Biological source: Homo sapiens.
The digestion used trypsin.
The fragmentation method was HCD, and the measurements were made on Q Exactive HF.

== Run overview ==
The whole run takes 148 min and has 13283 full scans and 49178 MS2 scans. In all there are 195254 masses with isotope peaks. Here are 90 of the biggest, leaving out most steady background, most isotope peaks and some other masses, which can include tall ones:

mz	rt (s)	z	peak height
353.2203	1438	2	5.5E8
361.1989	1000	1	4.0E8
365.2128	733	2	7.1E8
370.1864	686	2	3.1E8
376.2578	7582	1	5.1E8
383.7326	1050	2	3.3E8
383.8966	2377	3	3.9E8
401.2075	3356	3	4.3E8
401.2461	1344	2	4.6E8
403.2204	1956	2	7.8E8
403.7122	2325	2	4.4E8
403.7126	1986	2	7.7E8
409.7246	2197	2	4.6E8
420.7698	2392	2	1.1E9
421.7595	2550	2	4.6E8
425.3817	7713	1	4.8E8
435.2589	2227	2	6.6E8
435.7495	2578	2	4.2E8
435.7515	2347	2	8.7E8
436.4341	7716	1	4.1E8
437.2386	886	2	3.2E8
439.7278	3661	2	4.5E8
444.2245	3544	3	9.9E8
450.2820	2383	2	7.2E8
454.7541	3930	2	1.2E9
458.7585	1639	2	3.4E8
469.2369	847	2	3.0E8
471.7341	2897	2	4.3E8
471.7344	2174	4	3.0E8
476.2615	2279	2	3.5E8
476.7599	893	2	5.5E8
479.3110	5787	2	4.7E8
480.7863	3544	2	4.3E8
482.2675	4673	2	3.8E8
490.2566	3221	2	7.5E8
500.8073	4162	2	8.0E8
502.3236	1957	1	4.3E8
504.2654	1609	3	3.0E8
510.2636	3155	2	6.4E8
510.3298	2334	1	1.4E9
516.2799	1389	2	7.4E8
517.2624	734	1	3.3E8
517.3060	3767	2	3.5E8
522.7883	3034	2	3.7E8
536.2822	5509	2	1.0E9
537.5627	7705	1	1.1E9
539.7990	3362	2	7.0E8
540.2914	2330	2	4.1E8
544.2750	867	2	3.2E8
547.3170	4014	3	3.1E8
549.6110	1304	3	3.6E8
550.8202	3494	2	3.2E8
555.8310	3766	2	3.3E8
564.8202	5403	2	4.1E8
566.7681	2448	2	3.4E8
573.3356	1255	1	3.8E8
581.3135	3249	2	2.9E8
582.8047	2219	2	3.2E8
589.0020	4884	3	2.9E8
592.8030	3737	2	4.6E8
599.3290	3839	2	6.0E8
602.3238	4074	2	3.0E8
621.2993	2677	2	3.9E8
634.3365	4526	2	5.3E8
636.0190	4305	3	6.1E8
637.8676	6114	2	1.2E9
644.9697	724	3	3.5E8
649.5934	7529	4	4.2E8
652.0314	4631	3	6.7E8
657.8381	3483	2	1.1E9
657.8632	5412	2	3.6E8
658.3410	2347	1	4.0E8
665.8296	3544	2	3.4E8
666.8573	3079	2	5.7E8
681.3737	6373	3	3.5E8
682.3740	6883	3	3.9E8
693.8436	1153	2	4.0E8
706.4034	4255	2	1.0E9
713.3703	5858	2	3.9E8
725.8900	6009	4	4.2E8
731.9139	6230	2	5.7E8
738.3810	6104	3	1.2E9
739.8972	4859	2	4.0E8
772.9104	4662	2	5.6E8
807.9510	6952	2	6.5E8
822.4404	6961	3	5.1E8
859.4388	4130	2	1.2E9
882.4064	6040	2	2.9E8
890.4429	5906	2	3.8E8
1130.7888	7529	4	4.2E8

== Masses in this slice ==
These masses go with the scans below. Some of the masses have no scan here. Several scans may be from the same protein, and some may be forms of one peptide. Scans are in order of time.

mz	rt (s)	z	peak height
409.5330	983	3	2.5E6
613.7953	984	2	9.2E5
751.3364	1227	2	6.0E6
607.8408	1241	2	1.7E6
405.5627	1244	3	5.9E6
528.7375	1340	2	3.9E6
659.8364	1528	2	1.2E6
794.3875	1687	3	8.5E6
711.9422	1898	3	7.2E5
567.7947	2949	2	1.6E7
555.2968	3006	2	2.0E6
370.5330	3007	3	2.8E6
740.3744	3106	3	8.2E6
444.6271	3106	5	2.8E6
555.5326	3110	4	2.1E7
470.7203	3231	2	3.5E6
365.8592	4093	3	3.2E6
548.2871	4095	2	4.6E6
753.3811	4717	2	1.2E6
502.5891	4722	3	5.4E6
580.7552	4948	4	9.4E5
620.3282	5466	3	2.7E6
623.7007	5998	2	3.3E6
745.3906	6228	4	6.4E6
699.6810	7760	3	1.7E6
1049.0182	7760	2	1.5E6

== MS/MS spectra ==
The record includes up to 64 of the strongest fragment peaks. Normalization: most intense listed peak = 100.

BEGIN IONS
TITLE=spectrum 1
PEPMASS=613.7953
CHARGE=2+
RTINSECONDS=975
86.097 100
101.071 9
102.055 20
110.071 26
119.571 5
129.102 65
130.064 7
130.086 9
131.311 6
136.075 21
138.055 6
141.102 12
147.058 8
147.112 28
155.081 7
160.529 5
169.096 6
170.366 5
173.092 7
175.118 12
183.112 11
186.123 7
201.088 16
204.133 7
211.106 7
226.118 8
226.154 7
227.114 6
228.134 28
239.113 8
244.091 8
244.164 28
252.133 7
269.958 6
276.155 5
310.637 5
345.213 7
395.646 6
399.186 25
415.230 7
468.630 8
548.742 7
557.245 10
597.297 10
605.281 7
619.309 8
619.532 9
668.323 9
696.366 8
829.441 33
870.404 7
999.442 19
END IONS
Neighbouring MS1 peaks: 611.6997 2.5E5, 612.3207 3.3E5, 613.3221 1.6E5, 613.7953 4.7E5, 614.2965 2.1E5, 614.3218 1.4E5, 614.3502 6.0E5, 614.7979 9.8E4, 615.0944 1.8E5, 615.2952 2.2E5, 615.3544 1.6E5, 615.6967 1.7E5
Peak assignments: 147.112 is y1, 244.164 is y2, 345.213 is y3, 597.297 is y5, 696.366 is y6, 870.404 is y7, 999.442 is y8, 557.245 is y9 2+, 228.134 is b2, 129.102 is y1-H2O, 130.086 is y1-NH3, 226.154 is y2-H2O, 548.742 is y9-NH3 2+, 211.106 is b2-NH3, 605.281 is p-NH3 2+, 239.113 is HT internal, 244.091 is NE internal, 86.097 is immonium L/I, 102.055 is immonium E, 110.071 is immonium H
Candidate peptides:
  LNEC(pam)VDHTPK (prob. 99%)
Protein: Glutathione S-transferase omega-1 (GSTO1, P78417)

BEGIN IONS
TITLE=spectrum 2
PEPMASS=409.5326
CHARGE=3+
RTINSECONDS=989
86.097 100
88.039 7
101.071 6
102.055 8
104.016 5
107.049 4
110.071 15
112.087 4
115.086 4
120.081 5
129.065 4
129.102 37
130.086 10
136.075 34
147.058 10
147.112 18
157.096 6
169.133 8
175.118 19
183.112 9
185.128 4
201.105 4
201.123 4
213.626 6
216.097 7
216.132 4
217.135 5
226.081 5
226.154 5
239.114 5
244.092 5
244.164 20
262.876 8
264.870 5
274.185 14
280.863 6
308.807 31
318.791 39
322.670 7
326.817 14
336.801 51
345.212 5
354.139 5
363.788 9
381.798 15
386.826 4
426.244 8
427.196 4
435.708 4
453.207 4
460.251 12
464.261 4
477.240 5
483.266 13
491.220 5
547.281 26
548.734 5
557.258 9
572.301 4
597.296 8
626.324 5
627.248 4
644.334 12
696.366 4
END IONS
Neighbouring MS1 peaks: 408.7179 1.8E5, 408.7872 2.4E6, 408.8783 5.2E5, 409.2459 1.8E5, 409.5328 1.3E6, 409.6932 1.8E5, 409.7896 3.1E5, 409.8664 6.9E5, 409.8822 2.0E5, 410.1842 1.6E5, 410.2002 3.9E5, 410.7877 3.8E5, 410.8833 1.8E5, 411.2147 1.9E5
The same neutral mass as scan 1, in a different charge state and at about the same time. Recurring here: scan 1's y1, y2, y3, y5 and y6.
Peak assignments: 147.112 is y1, 244.164 is y2, 345.212 is y3, 597.296 is y5, 696.366 is y6, 435.708 is y7 2+, 129.102 is y1-H2O, 130.086 is y1-NH3, 226.154 is y2-H2O, 464.261 is y4-H2O, 427.196 is y7-NH3 2+, 491.220 is y8-H2O 2+, 548.734 is y9-NH3 2+, 354.139 is DHT internal, 453.207 is VDHT internal, 86.097 is immonium L/I, 88.039 is immonium D, 102.055 is immonium E, 110.071 is immonium H
Candidate peptides:
  LNEC(pam)VDHTPK (prob. 99%)
Protein: Glutathione S-transferase omega-1 (GSTO1, P78417)

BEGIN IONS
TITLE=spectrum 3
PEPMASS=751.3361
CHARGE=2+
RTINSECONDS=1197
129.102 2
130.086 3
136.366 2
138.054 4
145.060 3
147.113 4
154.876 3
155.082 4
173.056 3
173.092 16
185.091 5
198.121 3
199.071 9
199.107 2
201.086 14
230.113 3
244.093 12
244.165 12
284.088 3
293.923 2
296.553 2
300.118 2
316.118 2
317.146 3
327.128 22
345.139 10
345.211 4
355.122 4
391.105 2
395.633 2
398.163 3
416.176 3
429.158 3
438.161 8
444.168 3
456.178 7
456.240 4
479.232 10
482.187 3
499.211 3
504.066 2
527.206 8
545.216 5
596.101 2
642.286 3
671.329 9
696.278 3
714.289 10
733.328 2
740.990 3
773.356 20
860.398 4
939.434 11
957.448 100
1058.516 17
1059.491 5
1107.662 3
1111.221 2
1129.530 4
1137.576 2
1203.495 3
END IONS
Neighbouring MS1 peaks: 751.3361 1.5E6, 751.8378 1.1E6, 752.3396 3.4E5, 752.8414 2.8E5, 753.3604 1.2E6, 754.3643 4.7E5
Peak assignments: 147.113 is y1, 244.165 is y2, 345.211 is y3, 773.356 is y7, 860.398 is y8, 957.448 is y9, 479.232 is y9 2+, 1058.516 is y10, 1129.530 is y11, 201.086 is b2, 316.118 is b3, 444.168 is b5, 545.216 is b6, 129.102 is y1-H2O, 130.086 is y1-NH3, 456.240 is y4-H2O, 939.434 is y9-H2O, 642.286 is y13-H2O 2+, 355.122 is b4-H2O, 527.206 is b6-H2O, 173.092 is a2, 416.176 is a5, 145.060 is DG-CO internal, 173.056 is DG internal, 185.091 is PS internal, 199.107 is TP internal, 230.113 is GAT internal, 244.093 is DGA internal, 300.118 is PSN(deam) internal, 345.139 is DGAT internal, 429.158 is PSN(deam)E internal
Candidate peptides:
  AEDGATPSPSN(deam)ETPK (prob. 95%)
Protein: Myristoylated alanine-rich C-kinase substrate (MARCKS, P29966)

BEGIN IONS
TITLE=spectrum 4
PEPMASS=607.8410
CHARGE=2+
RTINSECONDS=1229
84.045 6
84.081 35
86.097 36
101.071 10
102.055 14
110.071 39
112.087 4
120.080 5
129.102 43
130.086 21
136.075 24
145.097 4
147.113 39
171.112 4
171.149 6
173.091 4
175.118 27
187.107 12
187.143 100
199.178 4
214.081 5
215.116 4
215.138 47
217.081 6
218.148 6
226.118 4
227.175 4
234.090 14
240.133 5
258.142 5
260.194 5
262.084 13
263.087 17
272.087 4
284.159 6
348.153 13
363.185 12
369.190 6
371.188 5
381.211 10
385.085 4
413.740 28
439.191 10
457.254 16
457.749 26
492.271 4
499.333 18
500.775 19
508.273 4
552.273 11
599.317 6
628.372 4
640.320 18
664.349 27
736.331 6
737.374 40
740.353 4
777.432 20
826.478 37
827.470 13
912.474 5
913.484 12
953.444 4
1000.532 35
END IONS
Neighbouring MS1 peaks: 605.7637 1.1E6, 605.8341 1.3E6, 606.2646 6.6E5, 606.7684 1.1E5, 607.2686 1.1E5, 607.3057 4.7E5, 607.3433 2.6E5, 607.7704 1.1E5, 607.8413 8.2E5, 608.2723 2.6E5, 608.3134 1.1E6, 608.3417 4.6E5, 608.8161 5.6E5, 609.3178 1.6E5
Peak assignments: 175.118 is y1, 499.333 is y4, 628.372 is y5, 826.478 is y7, 413.740 is y7 2+, 457.254 is y8 2+, 1000.532 is y9, 500.775 is y9 2+, 215.138 is b2, 912.474 is b9, 284.159 is b3-H2O, 371.188 is b4-H2O, 187.143 is a2, 599.317 is p-NH3 2+, 84.045 is immonium E-H2O, 84.081 is immonium K-NH3, 86.097 is immonium L/I, 102.055 is immonium E, 112.087 is immonium R-NH3
Candidate peptides:
  TLSSPTEPVKR (prob. 99%)
Protein: Proteasome subunit beta type-10 (PSMB10, P40306)

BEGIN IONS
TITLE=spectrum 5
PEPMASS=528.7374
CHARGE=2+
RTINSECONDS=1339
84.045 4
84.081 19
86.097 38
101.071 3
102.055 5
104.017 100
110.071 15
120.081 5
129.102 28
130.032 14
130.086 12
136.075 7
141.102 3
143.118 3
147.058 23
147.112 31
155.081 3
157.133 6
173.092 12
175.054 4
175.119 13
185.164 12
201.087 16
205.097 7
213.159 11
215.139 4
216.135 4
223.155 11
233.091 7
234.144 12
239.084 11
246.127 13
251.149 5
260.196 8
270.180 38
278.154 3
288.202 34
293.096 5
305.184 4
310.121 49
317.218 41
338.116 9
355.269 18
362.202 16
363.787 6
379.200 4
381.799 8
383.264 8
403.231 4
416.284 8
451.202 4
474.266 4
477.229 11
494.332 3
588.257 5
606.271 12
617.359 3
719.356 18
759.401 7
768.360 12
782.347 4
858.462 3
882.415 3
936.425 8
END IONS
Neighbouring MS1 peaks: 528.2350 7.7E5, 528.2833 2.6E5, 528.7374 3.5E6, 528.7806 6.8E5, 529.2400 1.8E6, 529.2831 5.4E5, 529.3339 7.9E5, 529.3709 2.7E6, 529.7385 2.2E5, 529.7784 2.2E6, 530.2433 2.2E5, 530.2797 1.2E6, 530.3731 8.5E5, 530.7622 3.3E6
Peak assignments: 147.112 is y1, 234.144 is y2, 305.184 is y3, 362.202 is y4, 477.229 is y5, 606.271 is y6, 719.356 is y7, 882.415 is y8, 338.116 is b2, 451.202 is b3, 129.102 is y1-H2O, 130.086 is y1-NH3, 216.135 is y2-H2O, 173.092 is y4-NH3 2+, 588.257 is y6-H2O, 147.058 is a1, 310.121 is a2, 84.045 is immonium E-H2O, 84.081 is immonium K-NH3, 86.097 is immonium L/I, 102.055 is immonium E, 136.075 is immonium Y
Candidate peptides:
  C(pam)YLEDGASK (prob. 99%)
Protein: Neuronal growth regulator 1 (NEGR1, Q7Z3B1)

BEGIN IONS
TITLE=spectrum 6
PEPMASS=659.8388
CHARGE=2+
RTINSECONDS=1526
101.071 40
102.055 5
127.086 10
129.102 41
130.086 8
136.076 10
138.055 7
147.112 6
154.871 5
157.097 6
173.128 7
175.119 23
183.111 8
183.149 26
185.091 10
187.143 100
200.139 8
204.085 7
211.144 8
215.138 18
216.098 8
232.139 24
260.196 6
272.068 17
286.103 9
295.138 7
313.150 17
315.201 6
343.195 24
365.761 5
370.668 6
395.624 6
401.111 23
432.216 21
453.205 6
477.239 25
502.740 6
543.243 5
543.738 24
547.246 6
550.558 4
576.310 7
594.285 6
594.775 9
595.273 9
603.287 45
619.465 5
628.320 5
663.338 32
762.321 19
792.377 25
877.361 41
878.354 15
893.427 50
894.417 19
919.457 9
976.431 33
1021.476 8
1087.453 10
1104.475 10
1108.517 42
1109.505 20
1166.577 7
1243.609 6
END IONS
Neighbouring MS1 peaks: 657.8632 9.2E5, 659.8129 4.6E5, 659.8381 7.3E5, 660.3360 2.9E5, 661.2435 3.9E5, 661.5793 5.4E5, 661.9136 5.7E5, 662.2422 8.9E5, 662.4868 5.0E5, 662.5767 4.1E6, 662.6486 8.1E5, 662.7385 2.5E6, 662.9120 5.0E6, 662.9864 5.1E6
Peak assignments: 175.119 is y1, 477.239 is y4, 576.310 is y5, 663.338 is y6, 792.377 is y7, 893.427 is y8, 1021.476 is y9, 1108.517 is y10, 603.287 is y11 2+, 211.144 is b2, 502.740 is y9-NH3 2+, 594.285 is y11-H2O 2+, 594.775 is y11-NH3 2+, 183.149 is a2, 295.138 is PSQ-H2O internal, 313.150 is PSQ internal, 101.071 is immonium Q, 102.055 is immonium E, 595.273 is y11-NH3 2+ M+1
Candidate peptides:
  LPSQTESVTSNR (prob. 90%)
Protein: AP2-associated protein kinase 1 (AAK1, Q2M2I8)
Looks chimeric with: TIQVDNTDAEGR [z=2] - 215.138 is b2, 232.139 is y2, 343.195 is b3, 432.216 is y4, 547.246 is y5, 877.361 is y8, 976.431 is y9

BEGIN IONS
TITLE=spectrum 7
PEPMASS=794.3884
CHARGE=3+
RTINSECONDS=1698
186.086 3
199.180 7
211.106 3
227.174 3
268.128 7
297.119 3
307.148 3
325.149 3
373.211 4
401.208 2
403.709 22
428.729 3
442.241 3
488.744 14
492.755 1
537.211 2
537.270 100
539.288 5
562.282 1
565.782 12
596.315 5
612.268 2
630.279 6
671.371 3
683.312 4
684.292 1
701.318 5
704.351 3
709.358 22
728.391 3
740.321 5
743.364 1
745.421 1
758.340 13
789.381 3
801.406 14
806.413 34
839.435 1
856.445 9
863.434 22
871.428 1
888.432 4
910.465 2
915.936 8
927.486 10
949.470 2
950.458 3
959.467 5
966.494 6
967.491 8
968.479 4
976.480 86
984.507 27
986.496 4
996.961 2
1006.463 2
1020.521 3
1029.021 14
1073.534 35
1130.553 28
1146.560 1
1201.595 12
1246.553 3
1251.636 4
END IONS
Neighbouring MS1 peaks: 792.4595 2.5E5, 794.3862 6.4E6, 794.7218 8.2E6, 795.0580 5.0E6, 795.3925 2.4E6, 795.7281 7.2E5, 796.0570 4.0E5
Peak assignments: 562.282 is y6, 704.351 is y8, 801.406 is y9, 401.208 is y9 2+, 888.432 is y10, 959.467 is y11, 186.086 is b2, 871.428 is y10-NH3
Candidate peptides:
  ANGQENGHVKVNGDASPAAAESGAK with an M+2 precursor (prob. 40%)
  ANGQENGHVKVN(deam)GDASPAAAESGAK with an M+1 precursor (prob. 35%)
  ANGQEN(deam)GHVKVNGDASPAAAESGAK with an M+1 precursor (prob. 5%)
The extra dalton could be deamidation or an isotope peak.
Protein: Myristoylated alanine-rich C-kinase substrate (MARCKS, P29966), if the peptide is right

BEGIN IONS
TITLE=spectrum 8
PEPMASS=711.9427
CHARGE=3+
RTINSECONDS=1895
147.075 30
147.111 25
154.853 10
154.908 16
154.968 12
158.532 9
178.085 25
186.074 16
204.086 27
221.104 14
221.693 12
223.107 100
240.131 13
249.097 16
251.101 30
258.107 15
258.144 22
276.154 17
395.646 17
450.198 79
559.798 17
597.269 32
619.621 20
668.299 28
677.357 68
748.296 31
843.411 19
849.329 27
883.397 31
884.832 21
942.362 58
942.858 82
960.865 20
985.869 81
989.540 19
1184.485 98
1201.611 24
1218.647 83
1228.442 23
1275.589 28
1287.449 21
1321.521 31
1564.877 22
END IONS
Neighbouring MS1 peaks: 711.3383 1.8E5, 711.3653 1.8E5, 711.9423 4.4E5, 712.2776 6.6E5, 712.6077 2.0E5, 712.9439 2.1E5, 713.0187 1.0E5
Peak assignments: 147.111 is y1, 276.154 is y2, 450.198 is y3, 597.269 is y4, 668.299 is y5, 883.397 is y7, 1184.485 is y10, 1321.521 is y11, 748.296 is y12 2+, 849.329 is y14 2+, 884.832 is y15 2+, 942.362 is y16 2+, 985.869 is y17 2+, 251.101 is b2, 258.144 is y2-H2O, 223.107 is a2, 942.858 is y16 2+ M+1
Candidate peptides:
  YSDASDC(pam)HGEDSQAFC(pam)EK (prob. 99%)
Protein: Alpha-2-macroglobulin (A2M, P01023)

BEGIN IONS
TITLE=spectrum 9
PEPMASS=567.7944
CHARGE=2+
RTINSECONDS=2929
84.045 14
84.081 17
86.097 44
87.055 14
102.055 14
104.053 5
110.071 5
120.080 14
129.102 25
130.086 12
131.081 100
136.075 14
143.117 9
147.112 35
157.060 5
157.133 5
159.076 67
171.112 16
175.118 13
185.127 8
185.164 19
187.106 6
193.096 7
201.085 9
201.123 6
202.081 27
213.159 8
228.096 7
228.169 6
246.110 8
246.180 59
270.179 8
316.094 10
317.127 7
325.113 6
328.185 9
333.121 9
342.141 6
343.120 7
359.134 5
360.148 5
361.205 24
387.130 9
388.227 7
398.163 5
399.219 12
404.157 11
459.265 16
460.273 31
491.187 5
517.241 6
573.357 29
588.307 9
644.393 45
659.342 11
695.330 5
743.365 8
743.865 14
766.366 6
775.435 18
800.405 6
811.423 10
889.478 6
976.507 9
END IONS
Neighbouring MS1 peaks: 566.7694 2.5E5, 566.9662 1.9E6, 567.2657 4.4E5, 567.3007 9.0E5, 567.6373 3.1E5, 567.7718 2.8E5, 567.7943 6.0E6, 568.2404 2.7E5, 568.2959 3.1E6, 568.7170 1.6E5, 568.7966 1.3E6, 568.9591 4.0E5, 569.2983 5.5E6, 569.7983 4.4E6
Peak assignments: 147.112 is y1, 246.180 is y2, 361.205 is y3, 460.273 is y4, 573.357 is y5, 644.393 is y6, 775.435 is y7, 889.478 is y8, 976.507 is y9, 159.076 is b2, 246.110 is b3, 360.148 is b4, 491.187 is b5, 129.102 is y1-H2O, 130.086 is y1-NH3, 228.169 is y2-H2O, 228.096 is b3-H2O, 342.141 is b4-H2O, 343.120 is b4-NH3, 131.081 is a2, 157.133 is AI-CO internal, 185.127 is AI internal, 185.164 is IV-CO internal, 202.081 is SN internal, 213.159 is IV internal, 317.127 is NMA internal, 328.185 is IVD internal, 333.121 is SNM internal, 399.219 is AIVD internal, 404.157 is ASNM internal, 84.081 is immonium K-NH3, 86.097 is immonium L/I, 87.055 is immonium N, 104.053 is immonium M
Candidate peptides:
  SASNMAIVDVK (prob. 99%)
Protein: Alpha-2-macroglobulin (A2M, P01023)

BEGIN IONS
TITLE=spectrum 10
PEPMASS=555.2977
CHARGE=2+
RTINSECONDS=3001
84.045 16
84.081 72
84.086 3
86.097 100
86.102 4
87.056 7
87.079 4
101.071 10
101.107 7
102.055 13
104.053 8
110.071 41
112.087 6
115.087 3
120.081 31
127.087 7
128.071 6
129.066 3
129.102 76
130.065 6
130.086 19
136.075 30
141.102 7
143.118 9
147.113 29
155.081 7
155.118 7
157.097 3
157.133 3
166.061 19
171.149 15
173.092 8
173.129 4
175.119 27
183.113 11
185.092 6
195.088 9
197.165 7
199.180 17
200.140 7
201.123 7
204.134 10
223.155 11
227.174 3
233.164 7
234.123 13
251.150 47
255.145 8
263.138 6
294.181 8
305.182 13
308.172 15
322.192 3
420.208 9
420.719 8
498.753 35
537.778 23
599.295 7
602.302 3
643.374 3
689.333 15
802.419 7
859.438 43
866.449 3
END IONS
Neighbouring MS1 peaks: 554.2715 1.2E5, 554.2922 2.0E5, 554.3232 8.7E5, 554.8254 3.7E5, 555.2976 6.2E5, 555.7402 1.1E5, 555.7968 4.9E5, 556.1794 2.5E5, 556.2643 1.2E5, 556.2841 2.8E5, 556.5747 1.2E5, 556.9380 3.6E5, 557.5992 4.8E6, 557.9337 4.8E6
Peak assignments: 175.119 is y1, 602.302 is y5, 689.333 is y6, 802.419 is y7, 859.438 is y8, 498.753 is y9 2+, 251.150 is b2, 308.172 is b3, 255.145 is y2-NH3, 223.155 is a2, 86.097 is immonium L/I, 110.071 is immonium H, 112.087 is immonium R-NH3
Candidate peptides:
  LHGISGWSPR (prob. 99%)
Protein: Contactin-associated protein 1 (CNTNAP1, P78357)

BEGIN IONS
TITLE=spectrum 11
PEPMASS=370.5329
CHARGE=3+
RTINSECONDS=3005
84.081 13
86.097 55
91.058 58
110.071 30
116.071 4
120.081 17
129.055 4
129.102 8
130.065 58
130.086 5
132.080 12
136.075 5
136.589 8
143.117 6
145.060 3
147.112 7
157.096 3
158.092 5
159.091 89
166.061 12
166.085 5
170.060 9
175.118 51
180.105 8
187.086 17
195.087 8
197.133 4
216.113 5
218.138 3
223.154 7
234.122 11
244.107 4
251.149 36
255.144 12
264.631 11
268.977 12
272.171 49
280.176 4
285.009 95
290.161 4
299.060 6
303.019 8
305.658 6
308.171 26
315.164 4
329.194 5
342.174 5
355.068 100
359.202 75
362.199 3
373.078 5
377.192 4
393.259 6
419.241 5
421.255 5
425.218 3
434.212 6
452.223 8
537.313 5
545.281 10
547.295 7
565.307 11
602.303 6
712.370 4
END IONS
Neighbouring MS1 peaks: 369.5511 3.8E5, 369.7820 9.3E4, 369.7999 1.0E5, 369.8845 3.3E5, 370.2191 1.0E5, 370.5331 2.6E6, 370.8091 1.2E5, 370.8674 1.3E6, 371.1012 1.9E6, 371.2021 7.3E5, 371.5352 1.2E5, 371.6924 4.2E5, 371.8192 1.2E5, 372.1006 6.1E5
Same neutral mass as scan 10, at another charge and at about the same time. Recurring here: that scan's b2, b3, y1 and y5.
Peak assignments: 175.118 is y1, 272.171 is y2, 136.589 is y2 2+, 359.202 is y3, 180.105 is y3 2+, 545.281 is y4, 602.303 is y5, 251.149 is b2, 308.171 is b3, 421.255 is b4, 565.307 is b6, 158.092 is y1-NH3, 255.144 is y2-NH3, 342.174 is y3-NH3, 264.631 is y4-NH3 2+, 290.161 is b3-H2O, 547.295 is b6-H2O, 223.154 is a2, 280.176 is a3, 393.259 is a4, 537.313 is a6, 145.060 is SG internal, 195.087 is HG internal, 216.113 is GW-CO internal, 244.107 is GW internal, 315.164 is GISG internal, 86.097 is immonium L/I, 110.071 is immonium H, 159.091 is immonium W
Candidate peptides:
  LHGISGWSPR (prob. 99%)
Protein: Contactin-associated protein 1 (CNTNAP1, P78357)

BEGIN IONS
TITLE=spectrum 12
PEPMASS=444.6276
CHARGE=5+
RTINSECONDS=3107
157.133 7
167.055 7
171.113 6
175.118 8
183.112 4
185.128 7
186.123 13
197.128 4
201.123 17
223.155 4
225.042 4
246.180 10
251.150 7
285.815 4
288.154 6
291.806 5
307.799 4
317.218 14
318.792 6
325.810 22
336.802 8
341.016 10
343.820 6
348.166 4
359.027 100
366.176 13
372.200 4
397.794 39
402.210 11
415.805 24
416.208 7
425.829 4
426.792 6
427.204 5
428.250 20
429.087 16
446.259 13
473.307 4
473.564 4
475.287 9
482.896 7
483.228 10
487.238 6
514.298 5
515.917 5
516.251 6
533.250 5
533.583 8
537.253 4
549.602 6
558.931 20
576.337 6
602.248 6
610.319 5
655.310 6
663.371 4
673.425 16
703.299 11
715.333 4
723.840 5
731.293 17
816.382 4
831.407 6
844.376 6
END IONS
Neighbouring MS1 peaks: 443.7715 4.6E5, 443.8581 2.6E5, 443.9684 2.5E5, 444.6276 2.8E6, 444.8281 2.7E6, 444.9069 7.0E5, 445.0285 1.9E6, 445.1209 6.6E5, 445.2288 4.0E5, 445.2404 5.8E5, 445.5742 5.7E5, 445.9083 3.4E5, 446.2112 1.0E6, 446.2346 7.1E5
Peak assignments: 246.180 is y2, 317.218 is y3, 446.259 is y4, 366.176 is b3, 831.407 is b7, 416.208 is b7 2+, 515.917 is b13 3+, 558.931 is b14 3+, 428.250 is y4-H2O, 348.166 is b3-H2O, 201.123 is a2, 516.251 is b13 3+ M+1
Candidate peptides:
  DLHIQSHISENRDEVEAVK (prob. 90%)
Protein: Guanine deaminase (GDA, Q9Y2T3)

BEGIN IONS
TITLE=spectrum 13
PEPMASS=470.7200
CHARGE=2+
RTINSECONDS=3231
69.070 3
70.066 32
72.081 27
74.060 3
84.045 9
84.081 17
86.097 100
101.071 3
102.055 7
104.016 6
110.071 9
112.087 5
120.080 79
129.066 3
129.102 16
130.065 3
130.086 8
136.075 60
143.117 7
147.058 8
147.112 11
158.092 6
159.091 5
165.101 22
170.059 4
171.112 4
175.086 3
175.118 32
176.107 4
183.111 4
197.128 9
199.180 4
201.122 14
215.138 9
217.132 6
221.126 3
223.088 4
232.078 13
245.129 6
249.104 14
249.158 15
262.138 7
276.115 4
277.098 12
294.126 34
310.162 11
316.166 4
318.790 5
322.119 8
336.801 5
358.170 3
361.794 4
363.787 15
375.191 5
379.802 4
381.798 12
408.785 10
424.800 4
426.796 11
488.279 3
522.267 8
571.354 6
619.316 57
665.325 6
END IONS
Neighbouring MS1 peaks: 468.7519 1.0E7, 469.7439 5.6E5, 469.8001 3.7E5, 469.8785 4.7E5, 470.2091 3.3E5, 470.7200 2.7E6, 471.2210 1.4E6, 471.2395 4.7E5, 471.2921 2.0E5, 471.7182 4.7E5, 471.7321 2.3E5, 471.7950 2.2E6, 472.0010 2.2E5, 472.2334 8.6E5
Peak assignments: 175.118 is y1, 375.191 is y3, 522.267 is y4, 619.316 is y5, 310.162 is y5 2+, 322.119 is b2, 158.092 is y1-NH3, 358.170 is y3-NH3, 294.126 is a2, 316.166 is PFA internal, 70.066 is immonium P, 84.045 is immonium E-H2O, 102.055 is immonium E, 112.087 is immonium R-NH3, 120.080 is immonium F
Candidate peptides:
  FC(pam)PFAER (prob. 95%)
Protein: Glutathione S-transferase omega-1 (GSTO1, P78417)

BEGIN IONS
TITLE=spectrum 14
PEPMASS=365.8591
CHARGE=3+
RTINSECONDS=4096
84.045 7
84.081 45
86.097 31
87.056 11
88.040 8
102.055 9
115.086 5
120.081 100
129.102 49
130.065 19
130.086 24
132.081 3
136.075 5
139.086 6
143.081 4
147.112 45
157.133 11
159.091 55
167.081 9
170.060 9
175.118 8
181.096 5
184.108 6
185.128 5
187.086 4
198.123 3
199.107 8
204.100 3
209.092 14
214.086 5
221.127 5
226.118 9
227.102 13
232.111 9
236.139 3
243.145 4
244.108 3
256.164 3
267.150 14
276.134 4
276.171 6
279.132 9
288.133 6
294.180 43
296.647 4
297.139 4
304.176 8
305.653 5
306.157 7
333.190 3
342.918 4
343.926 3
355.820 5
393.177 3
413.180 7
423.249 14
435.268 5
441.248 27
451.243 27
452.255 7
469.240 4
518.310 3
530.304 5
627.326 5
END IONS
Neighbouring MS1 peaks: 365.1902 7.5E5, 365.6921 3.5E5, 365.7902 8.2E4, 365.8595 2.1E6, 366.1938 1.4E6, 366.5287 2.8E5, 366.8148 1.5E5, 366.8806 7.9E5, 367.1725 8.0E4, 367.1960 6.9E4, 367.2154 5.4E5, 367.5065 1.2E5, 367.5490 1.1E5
Peak assignments: 147.112 is y1, 294.180 is y2, 441.248 is y3, 221.127 is y3 2+, 627.326 is y4, 243.145 is b2, 469.240 is b4, 129.102 is y1-H2O, 130.086 is y1-NH3, 276.171 is y2-H2O, 305.653 is y4-NH3 2+, 226.118 is b2-NH3, 87.056 is a1, 199.107 is PE-CO internal, 209.092 is PE-H2O internal, 227.102 is PE internal, 413.180 is PEW internal, 84.045 is immonium E-H2O, 84.081 is immonium K-NH3, 102.055 is immonium E, 120.081 is immonium F, 159.091 is immonium W
Candidate peptides:
  NKPEWFFK (prob. 99%)
Protein: Glutathione S-transferase omega-1 (GSTO1, P78417)

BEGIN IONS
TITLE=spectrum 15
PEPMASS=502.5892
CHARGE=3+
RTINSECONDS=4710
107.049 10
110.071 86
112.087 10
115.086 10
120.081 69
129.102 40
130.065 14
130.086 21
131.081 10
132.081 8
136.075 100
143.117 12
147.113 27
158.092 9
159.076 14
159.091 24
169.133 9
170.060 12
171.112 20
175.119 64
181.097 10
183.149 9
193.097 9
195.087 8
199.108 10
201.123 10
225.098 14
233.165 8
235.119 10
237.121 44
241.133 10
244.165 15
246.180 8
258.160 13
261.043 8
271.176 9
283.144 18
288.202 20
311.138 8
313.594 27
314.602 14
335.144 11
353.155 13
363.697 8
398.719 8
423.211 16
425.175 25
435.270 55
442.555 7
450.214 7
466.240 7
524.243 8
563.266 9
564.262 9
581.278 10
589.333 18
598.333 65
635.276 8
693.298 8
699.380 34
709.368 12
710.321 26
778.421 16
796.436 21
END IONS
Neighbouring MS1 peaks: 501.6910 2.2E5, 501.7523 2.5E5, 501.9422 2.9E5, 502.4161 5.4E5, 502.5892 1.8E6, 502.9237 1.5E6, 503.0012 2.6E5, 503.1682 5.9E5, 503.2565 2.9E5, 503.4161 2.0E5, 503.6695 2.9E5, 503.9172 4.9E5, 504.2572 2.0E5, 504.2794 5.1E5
Peak assignments: 175.119 is y1, 288.202 is y2, 435.270 is y3, 598.333 is y4, 699.380 is y5, 796.436 is y6, 398.719 is y6 2+, 423.211 is b3, 581.278 is b5, 710.321 is b6, 158.092 is y1-NH3, 271.176 is y2-NH3, 778.421 is y6-H2O, 563.266 is b5-H2O, 258.160 is a2, 131.081 is SA-CO internal, 159.076 is SA internal, 171.112 is PT-CO internal, 181.097 is PT-H2O internal, 199.108 is PT internal, 225.098 is HS internal, 283.144 is YF-CO internal, 311.138 is YF internal, 425.175 is HSAE internal, 110.071 is immonium H, 112.087 is immonium R-NH3, 120.081 is immonium F, 136.075 is immonium Y, 159.091 is immonium W
Candidate peptides:
  WVHSAEPTYFLR (prob. 99%)
Protein: Immunoglobulin superfamily member 21 (IGSF21, Q96ID5)

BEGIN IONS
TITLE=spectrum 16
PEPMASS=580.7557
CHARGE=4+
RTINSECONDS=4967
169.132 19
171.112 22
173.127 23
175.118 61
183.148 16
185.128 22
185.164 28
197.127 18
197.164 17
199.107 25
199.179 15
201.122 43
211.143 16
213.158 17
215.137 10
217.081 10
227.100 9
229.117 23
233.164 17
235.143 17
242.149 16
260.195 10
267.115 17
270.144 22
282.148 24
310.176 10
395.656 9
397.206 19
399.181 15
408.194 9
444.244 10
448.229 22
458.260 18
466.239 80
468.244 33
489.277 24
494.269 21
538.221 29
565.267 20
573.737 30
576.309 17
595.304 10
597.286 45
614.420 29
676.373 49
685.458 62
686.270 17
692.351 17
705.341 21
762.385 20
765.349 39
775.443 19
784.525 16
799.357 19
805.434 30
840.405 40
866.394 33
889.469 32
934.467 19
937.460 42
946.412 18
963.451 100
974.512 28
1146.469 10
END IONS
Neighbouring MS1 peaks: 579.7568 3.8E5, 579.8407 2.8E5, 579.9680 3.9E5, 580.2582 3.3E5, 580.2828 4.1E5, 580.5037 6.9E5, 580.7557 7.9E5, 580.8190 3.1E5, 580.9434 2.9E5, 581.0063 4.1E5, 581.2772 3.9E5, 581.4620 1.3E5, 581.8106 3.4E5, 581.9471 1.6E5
Peak assignments: 310.176 is y2, 397.206 is y3, 199.107 is y3 2+, 468.244 is y4, 597.286 is y5, 840.405 is y8, 686.270 is b7, 799.357 is b8, 538.221 is b10 2+, 1146.469 is b11, 573.737 is b11 2+
Candidate peptides:
  ASSHSTDLM(ox)EAMAMGSVEASYK with an M+1 precursor (prob. 90%)
Protein: Isoform M1 of Pyruvate kinase PKM (PKM, P14618-2)

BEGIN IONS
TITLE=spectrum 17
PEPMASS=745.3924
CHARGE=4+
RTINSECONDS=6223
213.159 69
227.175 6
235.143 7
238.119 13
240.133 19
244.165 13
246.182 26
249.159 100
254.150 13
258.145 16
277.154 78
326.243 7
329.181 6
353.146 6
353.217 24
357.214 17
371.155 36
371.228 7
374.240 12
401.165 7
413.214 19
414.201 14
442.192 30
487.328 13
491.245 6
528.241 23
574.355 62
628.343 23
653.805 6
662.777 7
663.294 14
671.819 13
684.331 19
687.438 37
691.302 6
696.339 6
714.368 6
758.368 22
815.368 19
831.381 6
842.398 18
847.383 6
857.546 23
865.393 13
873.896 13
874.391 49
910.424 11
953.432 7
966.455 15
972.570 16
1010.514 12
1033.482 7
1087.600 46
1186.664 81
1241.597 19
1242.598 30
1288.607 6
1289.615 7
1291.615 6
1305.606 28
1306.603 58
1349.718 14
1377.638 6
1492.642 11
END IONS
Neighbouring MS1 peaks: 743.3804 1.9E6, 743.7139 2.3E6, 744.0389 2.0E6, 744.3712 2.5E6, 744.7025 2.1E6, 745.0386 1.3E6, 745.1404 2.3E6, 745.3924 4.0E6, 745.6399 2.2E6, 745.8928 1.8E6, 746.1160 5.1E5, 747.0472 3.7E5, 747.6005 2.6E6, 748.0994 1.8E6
Peak assignments: 374.240 is y3, 487.328 is y4, 244.165 is y4 2+, 687.438 is y6, 972.570 is y9, 213.159 is b2, 357.214 is y3-NH3
Candidate peptides:
  VIFPYEAQNDDELTIKEGDIVTLINK with an M+1 precursor (prob. 55%)
Protein: SH3 domain-containing kinase-binding protein 1 (SH3KBP1, Q96B97), if the peptide is right

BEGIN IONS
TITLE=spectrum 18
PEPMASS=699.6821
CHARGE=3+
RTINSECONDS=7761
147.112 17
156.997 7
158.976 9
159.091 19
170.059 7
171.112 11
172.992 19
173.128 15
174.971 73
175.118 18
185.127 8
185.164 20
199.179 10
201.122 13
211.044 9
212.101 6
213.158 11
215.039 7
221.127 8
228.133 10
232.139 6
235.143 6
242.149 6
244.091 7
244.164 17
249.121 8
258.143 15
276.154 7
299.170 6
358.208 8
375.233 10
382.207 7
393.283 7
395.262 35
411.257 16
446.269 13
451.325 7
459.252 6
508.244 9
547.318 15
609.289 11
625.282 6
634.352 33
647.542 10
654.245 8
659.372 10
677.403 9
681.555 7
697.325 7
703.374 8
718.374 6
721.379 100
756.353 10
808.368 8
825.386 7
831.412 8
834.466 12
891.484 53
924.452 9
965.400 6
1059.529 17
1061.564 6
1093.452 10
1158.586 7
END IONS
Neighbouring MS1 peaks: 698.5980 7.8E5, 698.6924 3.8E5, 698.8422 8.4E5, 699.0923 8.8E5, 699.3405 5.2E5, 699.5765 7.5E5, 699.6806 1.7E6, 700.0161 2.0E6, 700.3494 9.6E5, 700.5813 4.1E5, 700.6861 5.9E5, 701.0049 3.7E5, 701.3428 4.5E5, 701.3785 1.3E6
Peak assignments: 175.118 is y1, 375.233 is y3, 446.269 is y4, 547.318 is y5, 634.352 is y6, 721.379 is y7, 834.466 is y8, 891.484 is y9, 965.400 is b9, 1093.452 is b11, 358.208 is y3-NH3, 703.374 is y7-H2O, 228.133 is GLG internal, 242.149 is AGL internal, 244.091 is DAG internal, 258.143 is GIS internal, 299.170 is AGLG internal
Candidate peptides:
  AGAFC(pam)LSEDAGLGISSTASLR (prob. 99%)
Protein: Alpha-2-macroglobulin (A2M, P01023) (or a close relative)

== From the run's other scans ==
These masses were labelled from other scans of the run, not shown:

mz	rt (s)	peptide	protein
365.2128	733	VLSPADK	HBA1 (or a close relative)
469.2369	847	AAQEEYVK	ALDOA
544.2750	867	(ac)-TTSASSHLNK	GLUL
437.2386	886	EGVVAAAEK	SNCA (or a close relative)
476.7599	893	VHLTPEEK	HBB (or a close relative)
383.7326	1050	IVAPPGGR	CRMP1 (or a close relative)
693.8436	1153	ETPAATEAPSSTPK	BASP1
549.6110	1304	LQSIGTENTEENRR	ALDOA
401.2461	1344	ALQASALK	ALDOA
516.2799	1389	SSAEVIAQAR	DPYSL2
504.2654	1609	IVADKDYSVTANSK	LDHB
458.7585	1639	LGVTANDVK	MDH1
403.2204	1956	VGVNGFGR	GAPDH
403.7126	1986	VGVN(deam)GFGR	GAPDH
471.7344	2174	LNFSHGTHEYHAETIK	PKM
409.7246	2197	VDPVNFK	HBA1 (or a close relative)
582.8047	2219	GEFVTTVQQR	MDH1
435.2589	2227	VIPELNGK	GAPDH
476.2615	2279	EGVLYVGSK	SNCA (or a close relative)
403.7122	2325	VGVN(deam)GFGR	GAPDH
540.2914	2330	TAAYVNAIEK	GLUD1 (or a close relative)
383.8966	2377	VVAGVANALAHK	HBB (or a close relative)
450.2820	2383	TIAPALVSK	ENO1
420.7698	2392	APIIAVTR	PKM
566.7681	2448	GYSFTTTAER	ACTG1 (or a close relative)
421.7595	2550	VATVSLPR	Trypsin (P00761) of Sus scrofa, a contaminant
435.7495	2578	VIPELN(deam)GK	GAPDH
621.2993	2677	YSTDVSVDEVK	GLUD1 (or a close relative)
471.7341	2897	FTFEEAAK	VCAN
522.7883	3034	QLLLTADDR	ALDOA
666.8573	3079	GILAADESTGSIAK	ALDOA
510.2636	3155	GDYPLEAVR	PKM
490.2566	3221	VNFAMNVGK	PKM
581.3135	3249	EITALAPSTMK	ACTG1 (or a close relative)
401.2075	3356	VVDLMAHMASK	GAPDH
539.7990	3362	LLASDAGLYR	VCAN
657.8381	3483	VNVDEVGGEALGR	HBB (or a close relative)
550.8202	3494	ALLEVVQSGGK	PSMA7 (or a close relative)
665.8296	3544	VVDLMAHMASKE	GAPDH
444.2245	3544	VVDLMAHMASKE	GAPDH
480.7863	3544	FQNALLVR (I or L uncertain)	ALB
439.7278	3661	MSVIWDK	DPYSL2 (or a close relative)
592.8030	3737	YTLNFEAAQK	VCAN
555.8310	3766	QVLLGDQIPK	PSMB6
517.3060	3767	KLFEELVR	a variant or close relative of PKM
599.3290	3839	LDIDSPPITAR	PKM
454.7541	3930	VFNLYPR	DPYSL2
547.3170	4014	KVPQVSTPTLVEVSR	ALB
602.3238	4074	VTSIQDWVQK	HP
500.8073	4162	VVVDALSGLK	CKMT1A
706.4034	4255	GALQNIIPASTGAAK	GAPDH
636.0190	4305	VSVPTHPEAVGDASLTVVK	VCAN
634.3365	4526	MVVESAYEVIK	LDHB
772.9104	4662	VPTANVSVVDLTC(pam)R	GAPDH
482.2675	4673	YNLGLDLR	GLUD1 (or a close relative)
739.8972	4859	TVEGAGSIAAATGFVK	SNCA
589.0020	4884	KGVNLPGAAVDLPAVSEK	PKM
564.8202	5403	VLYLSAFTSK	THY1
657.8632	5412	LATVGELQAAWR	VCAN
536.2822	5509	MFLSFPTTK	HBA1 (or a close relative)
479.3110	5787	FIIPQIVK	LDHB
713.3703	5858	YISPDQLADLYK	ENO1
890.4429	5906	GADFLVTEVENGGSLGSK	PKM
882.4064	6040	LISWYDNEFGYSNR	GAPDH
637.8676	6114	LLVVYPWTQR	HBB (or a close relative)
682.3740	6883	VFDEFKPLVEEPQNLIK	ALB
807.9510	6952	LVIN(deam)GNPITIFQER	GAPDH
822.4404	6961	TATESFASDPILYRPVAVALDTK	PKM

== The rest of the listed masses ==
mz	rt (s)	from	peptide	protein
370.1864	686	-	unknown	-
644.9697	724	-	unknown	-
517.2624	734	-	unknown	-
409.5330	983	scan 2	LNEC(pam)VDHTPK	GSTO1
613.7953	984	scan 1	LNEC(pam)VDHTPK	GSTO1
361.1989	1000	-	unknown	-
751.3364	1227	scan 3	AEDGATPSPSN(deam)ETPK	MARCKS
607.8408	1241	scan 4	TLSSPTEPVKR	PSMB10
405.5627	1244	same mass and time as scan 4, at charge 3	TLSSPTEPVKR	PSMB10
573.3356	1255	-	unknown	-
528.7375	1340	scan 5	C(pam)YLEDGASK	NEGR1
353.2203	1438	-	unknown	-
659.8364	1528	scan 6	LPSQTESVTSNR	AAK1
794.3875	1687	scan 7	ANGQENGHVKVNGDASPAAAESGAK with an M+2 precursor (only a guess)	MARCKS, if the peptide is right
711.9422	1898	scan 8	YSDASDC(pam)HGEDSQAFC(pam)EK	A2M
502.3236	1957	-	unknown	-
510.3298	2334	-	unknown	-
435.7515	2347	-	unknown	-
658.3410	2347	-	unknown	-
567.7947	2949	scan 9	SASNMAIVDVK	A2M
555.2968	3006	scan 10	LHGISGWSPR	CNTNAP1
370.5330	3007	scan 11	LHGISGWSPR	CNTNAP1
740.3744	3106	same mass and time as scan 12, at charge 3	DLHIQSHISENRDEVEAVK	GDA
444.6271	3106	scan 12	DLHIQSHISENRDEVEAVK	GDA
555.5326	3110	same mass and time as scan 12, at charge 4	DLHIQSHISENRDEVEAVK	GDA
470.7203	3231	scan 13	FC(pam)PFAER	GSTO1
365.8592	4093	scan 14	NKPEWFFK	GSTO1
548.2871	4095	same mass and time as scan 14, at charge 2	NKPEWFFK	GSTO1
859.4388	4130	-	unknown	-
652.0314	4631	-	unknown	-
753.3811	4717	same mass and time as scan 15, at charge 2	WVHSAEPTYFLR	IGSF21
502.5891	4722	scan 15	WVHSAEPTYFLR	IGSF21
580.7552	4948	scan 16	ASSHSTDLM(ox)EAMAMGSVEASYK with an M+1 precursor	PKM
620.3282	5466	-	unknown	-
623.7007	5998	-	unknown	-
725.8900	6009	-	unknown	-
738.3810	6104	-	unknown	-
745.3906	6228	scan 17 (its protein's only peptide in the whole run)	VIFPYEAQNDDELTIKEGDIVTLINK with an M+1 precursor (uncertain)	SH3KBP1, if the peptide is right (rests on one peptide)
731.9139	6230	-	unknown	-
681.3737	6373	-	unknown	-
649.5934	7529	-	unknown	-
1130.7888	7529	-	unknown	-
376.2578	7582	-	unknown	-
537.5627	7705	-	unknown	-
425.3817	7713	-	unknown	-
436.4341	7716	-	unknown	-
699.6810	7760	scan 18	AGAFC(pam)LSEDAGLGISSTASLR	A2M (or a close relative)
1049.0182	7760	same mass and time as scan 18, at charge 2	AGAFC(pam)LSEDAGLGISSTASLR	A2M (or a close relative)

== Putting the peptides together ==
- Scans 1, 2, 13 and 14: 3 peptides of Glutathione S-transferase omega-1 (GSTO1, P78417). These scans cover residues 31-37, 58-65 and 189-198 of its 241 residues.
- Scans 8, 9 and 18: 3 peptides of Alpha-2-macroglobulin (A2M, P01023). These scans cover residues 272-289, 767-787 and 1374-1384 of its 1474 residues. 1 of the peptides could also come from a close relative.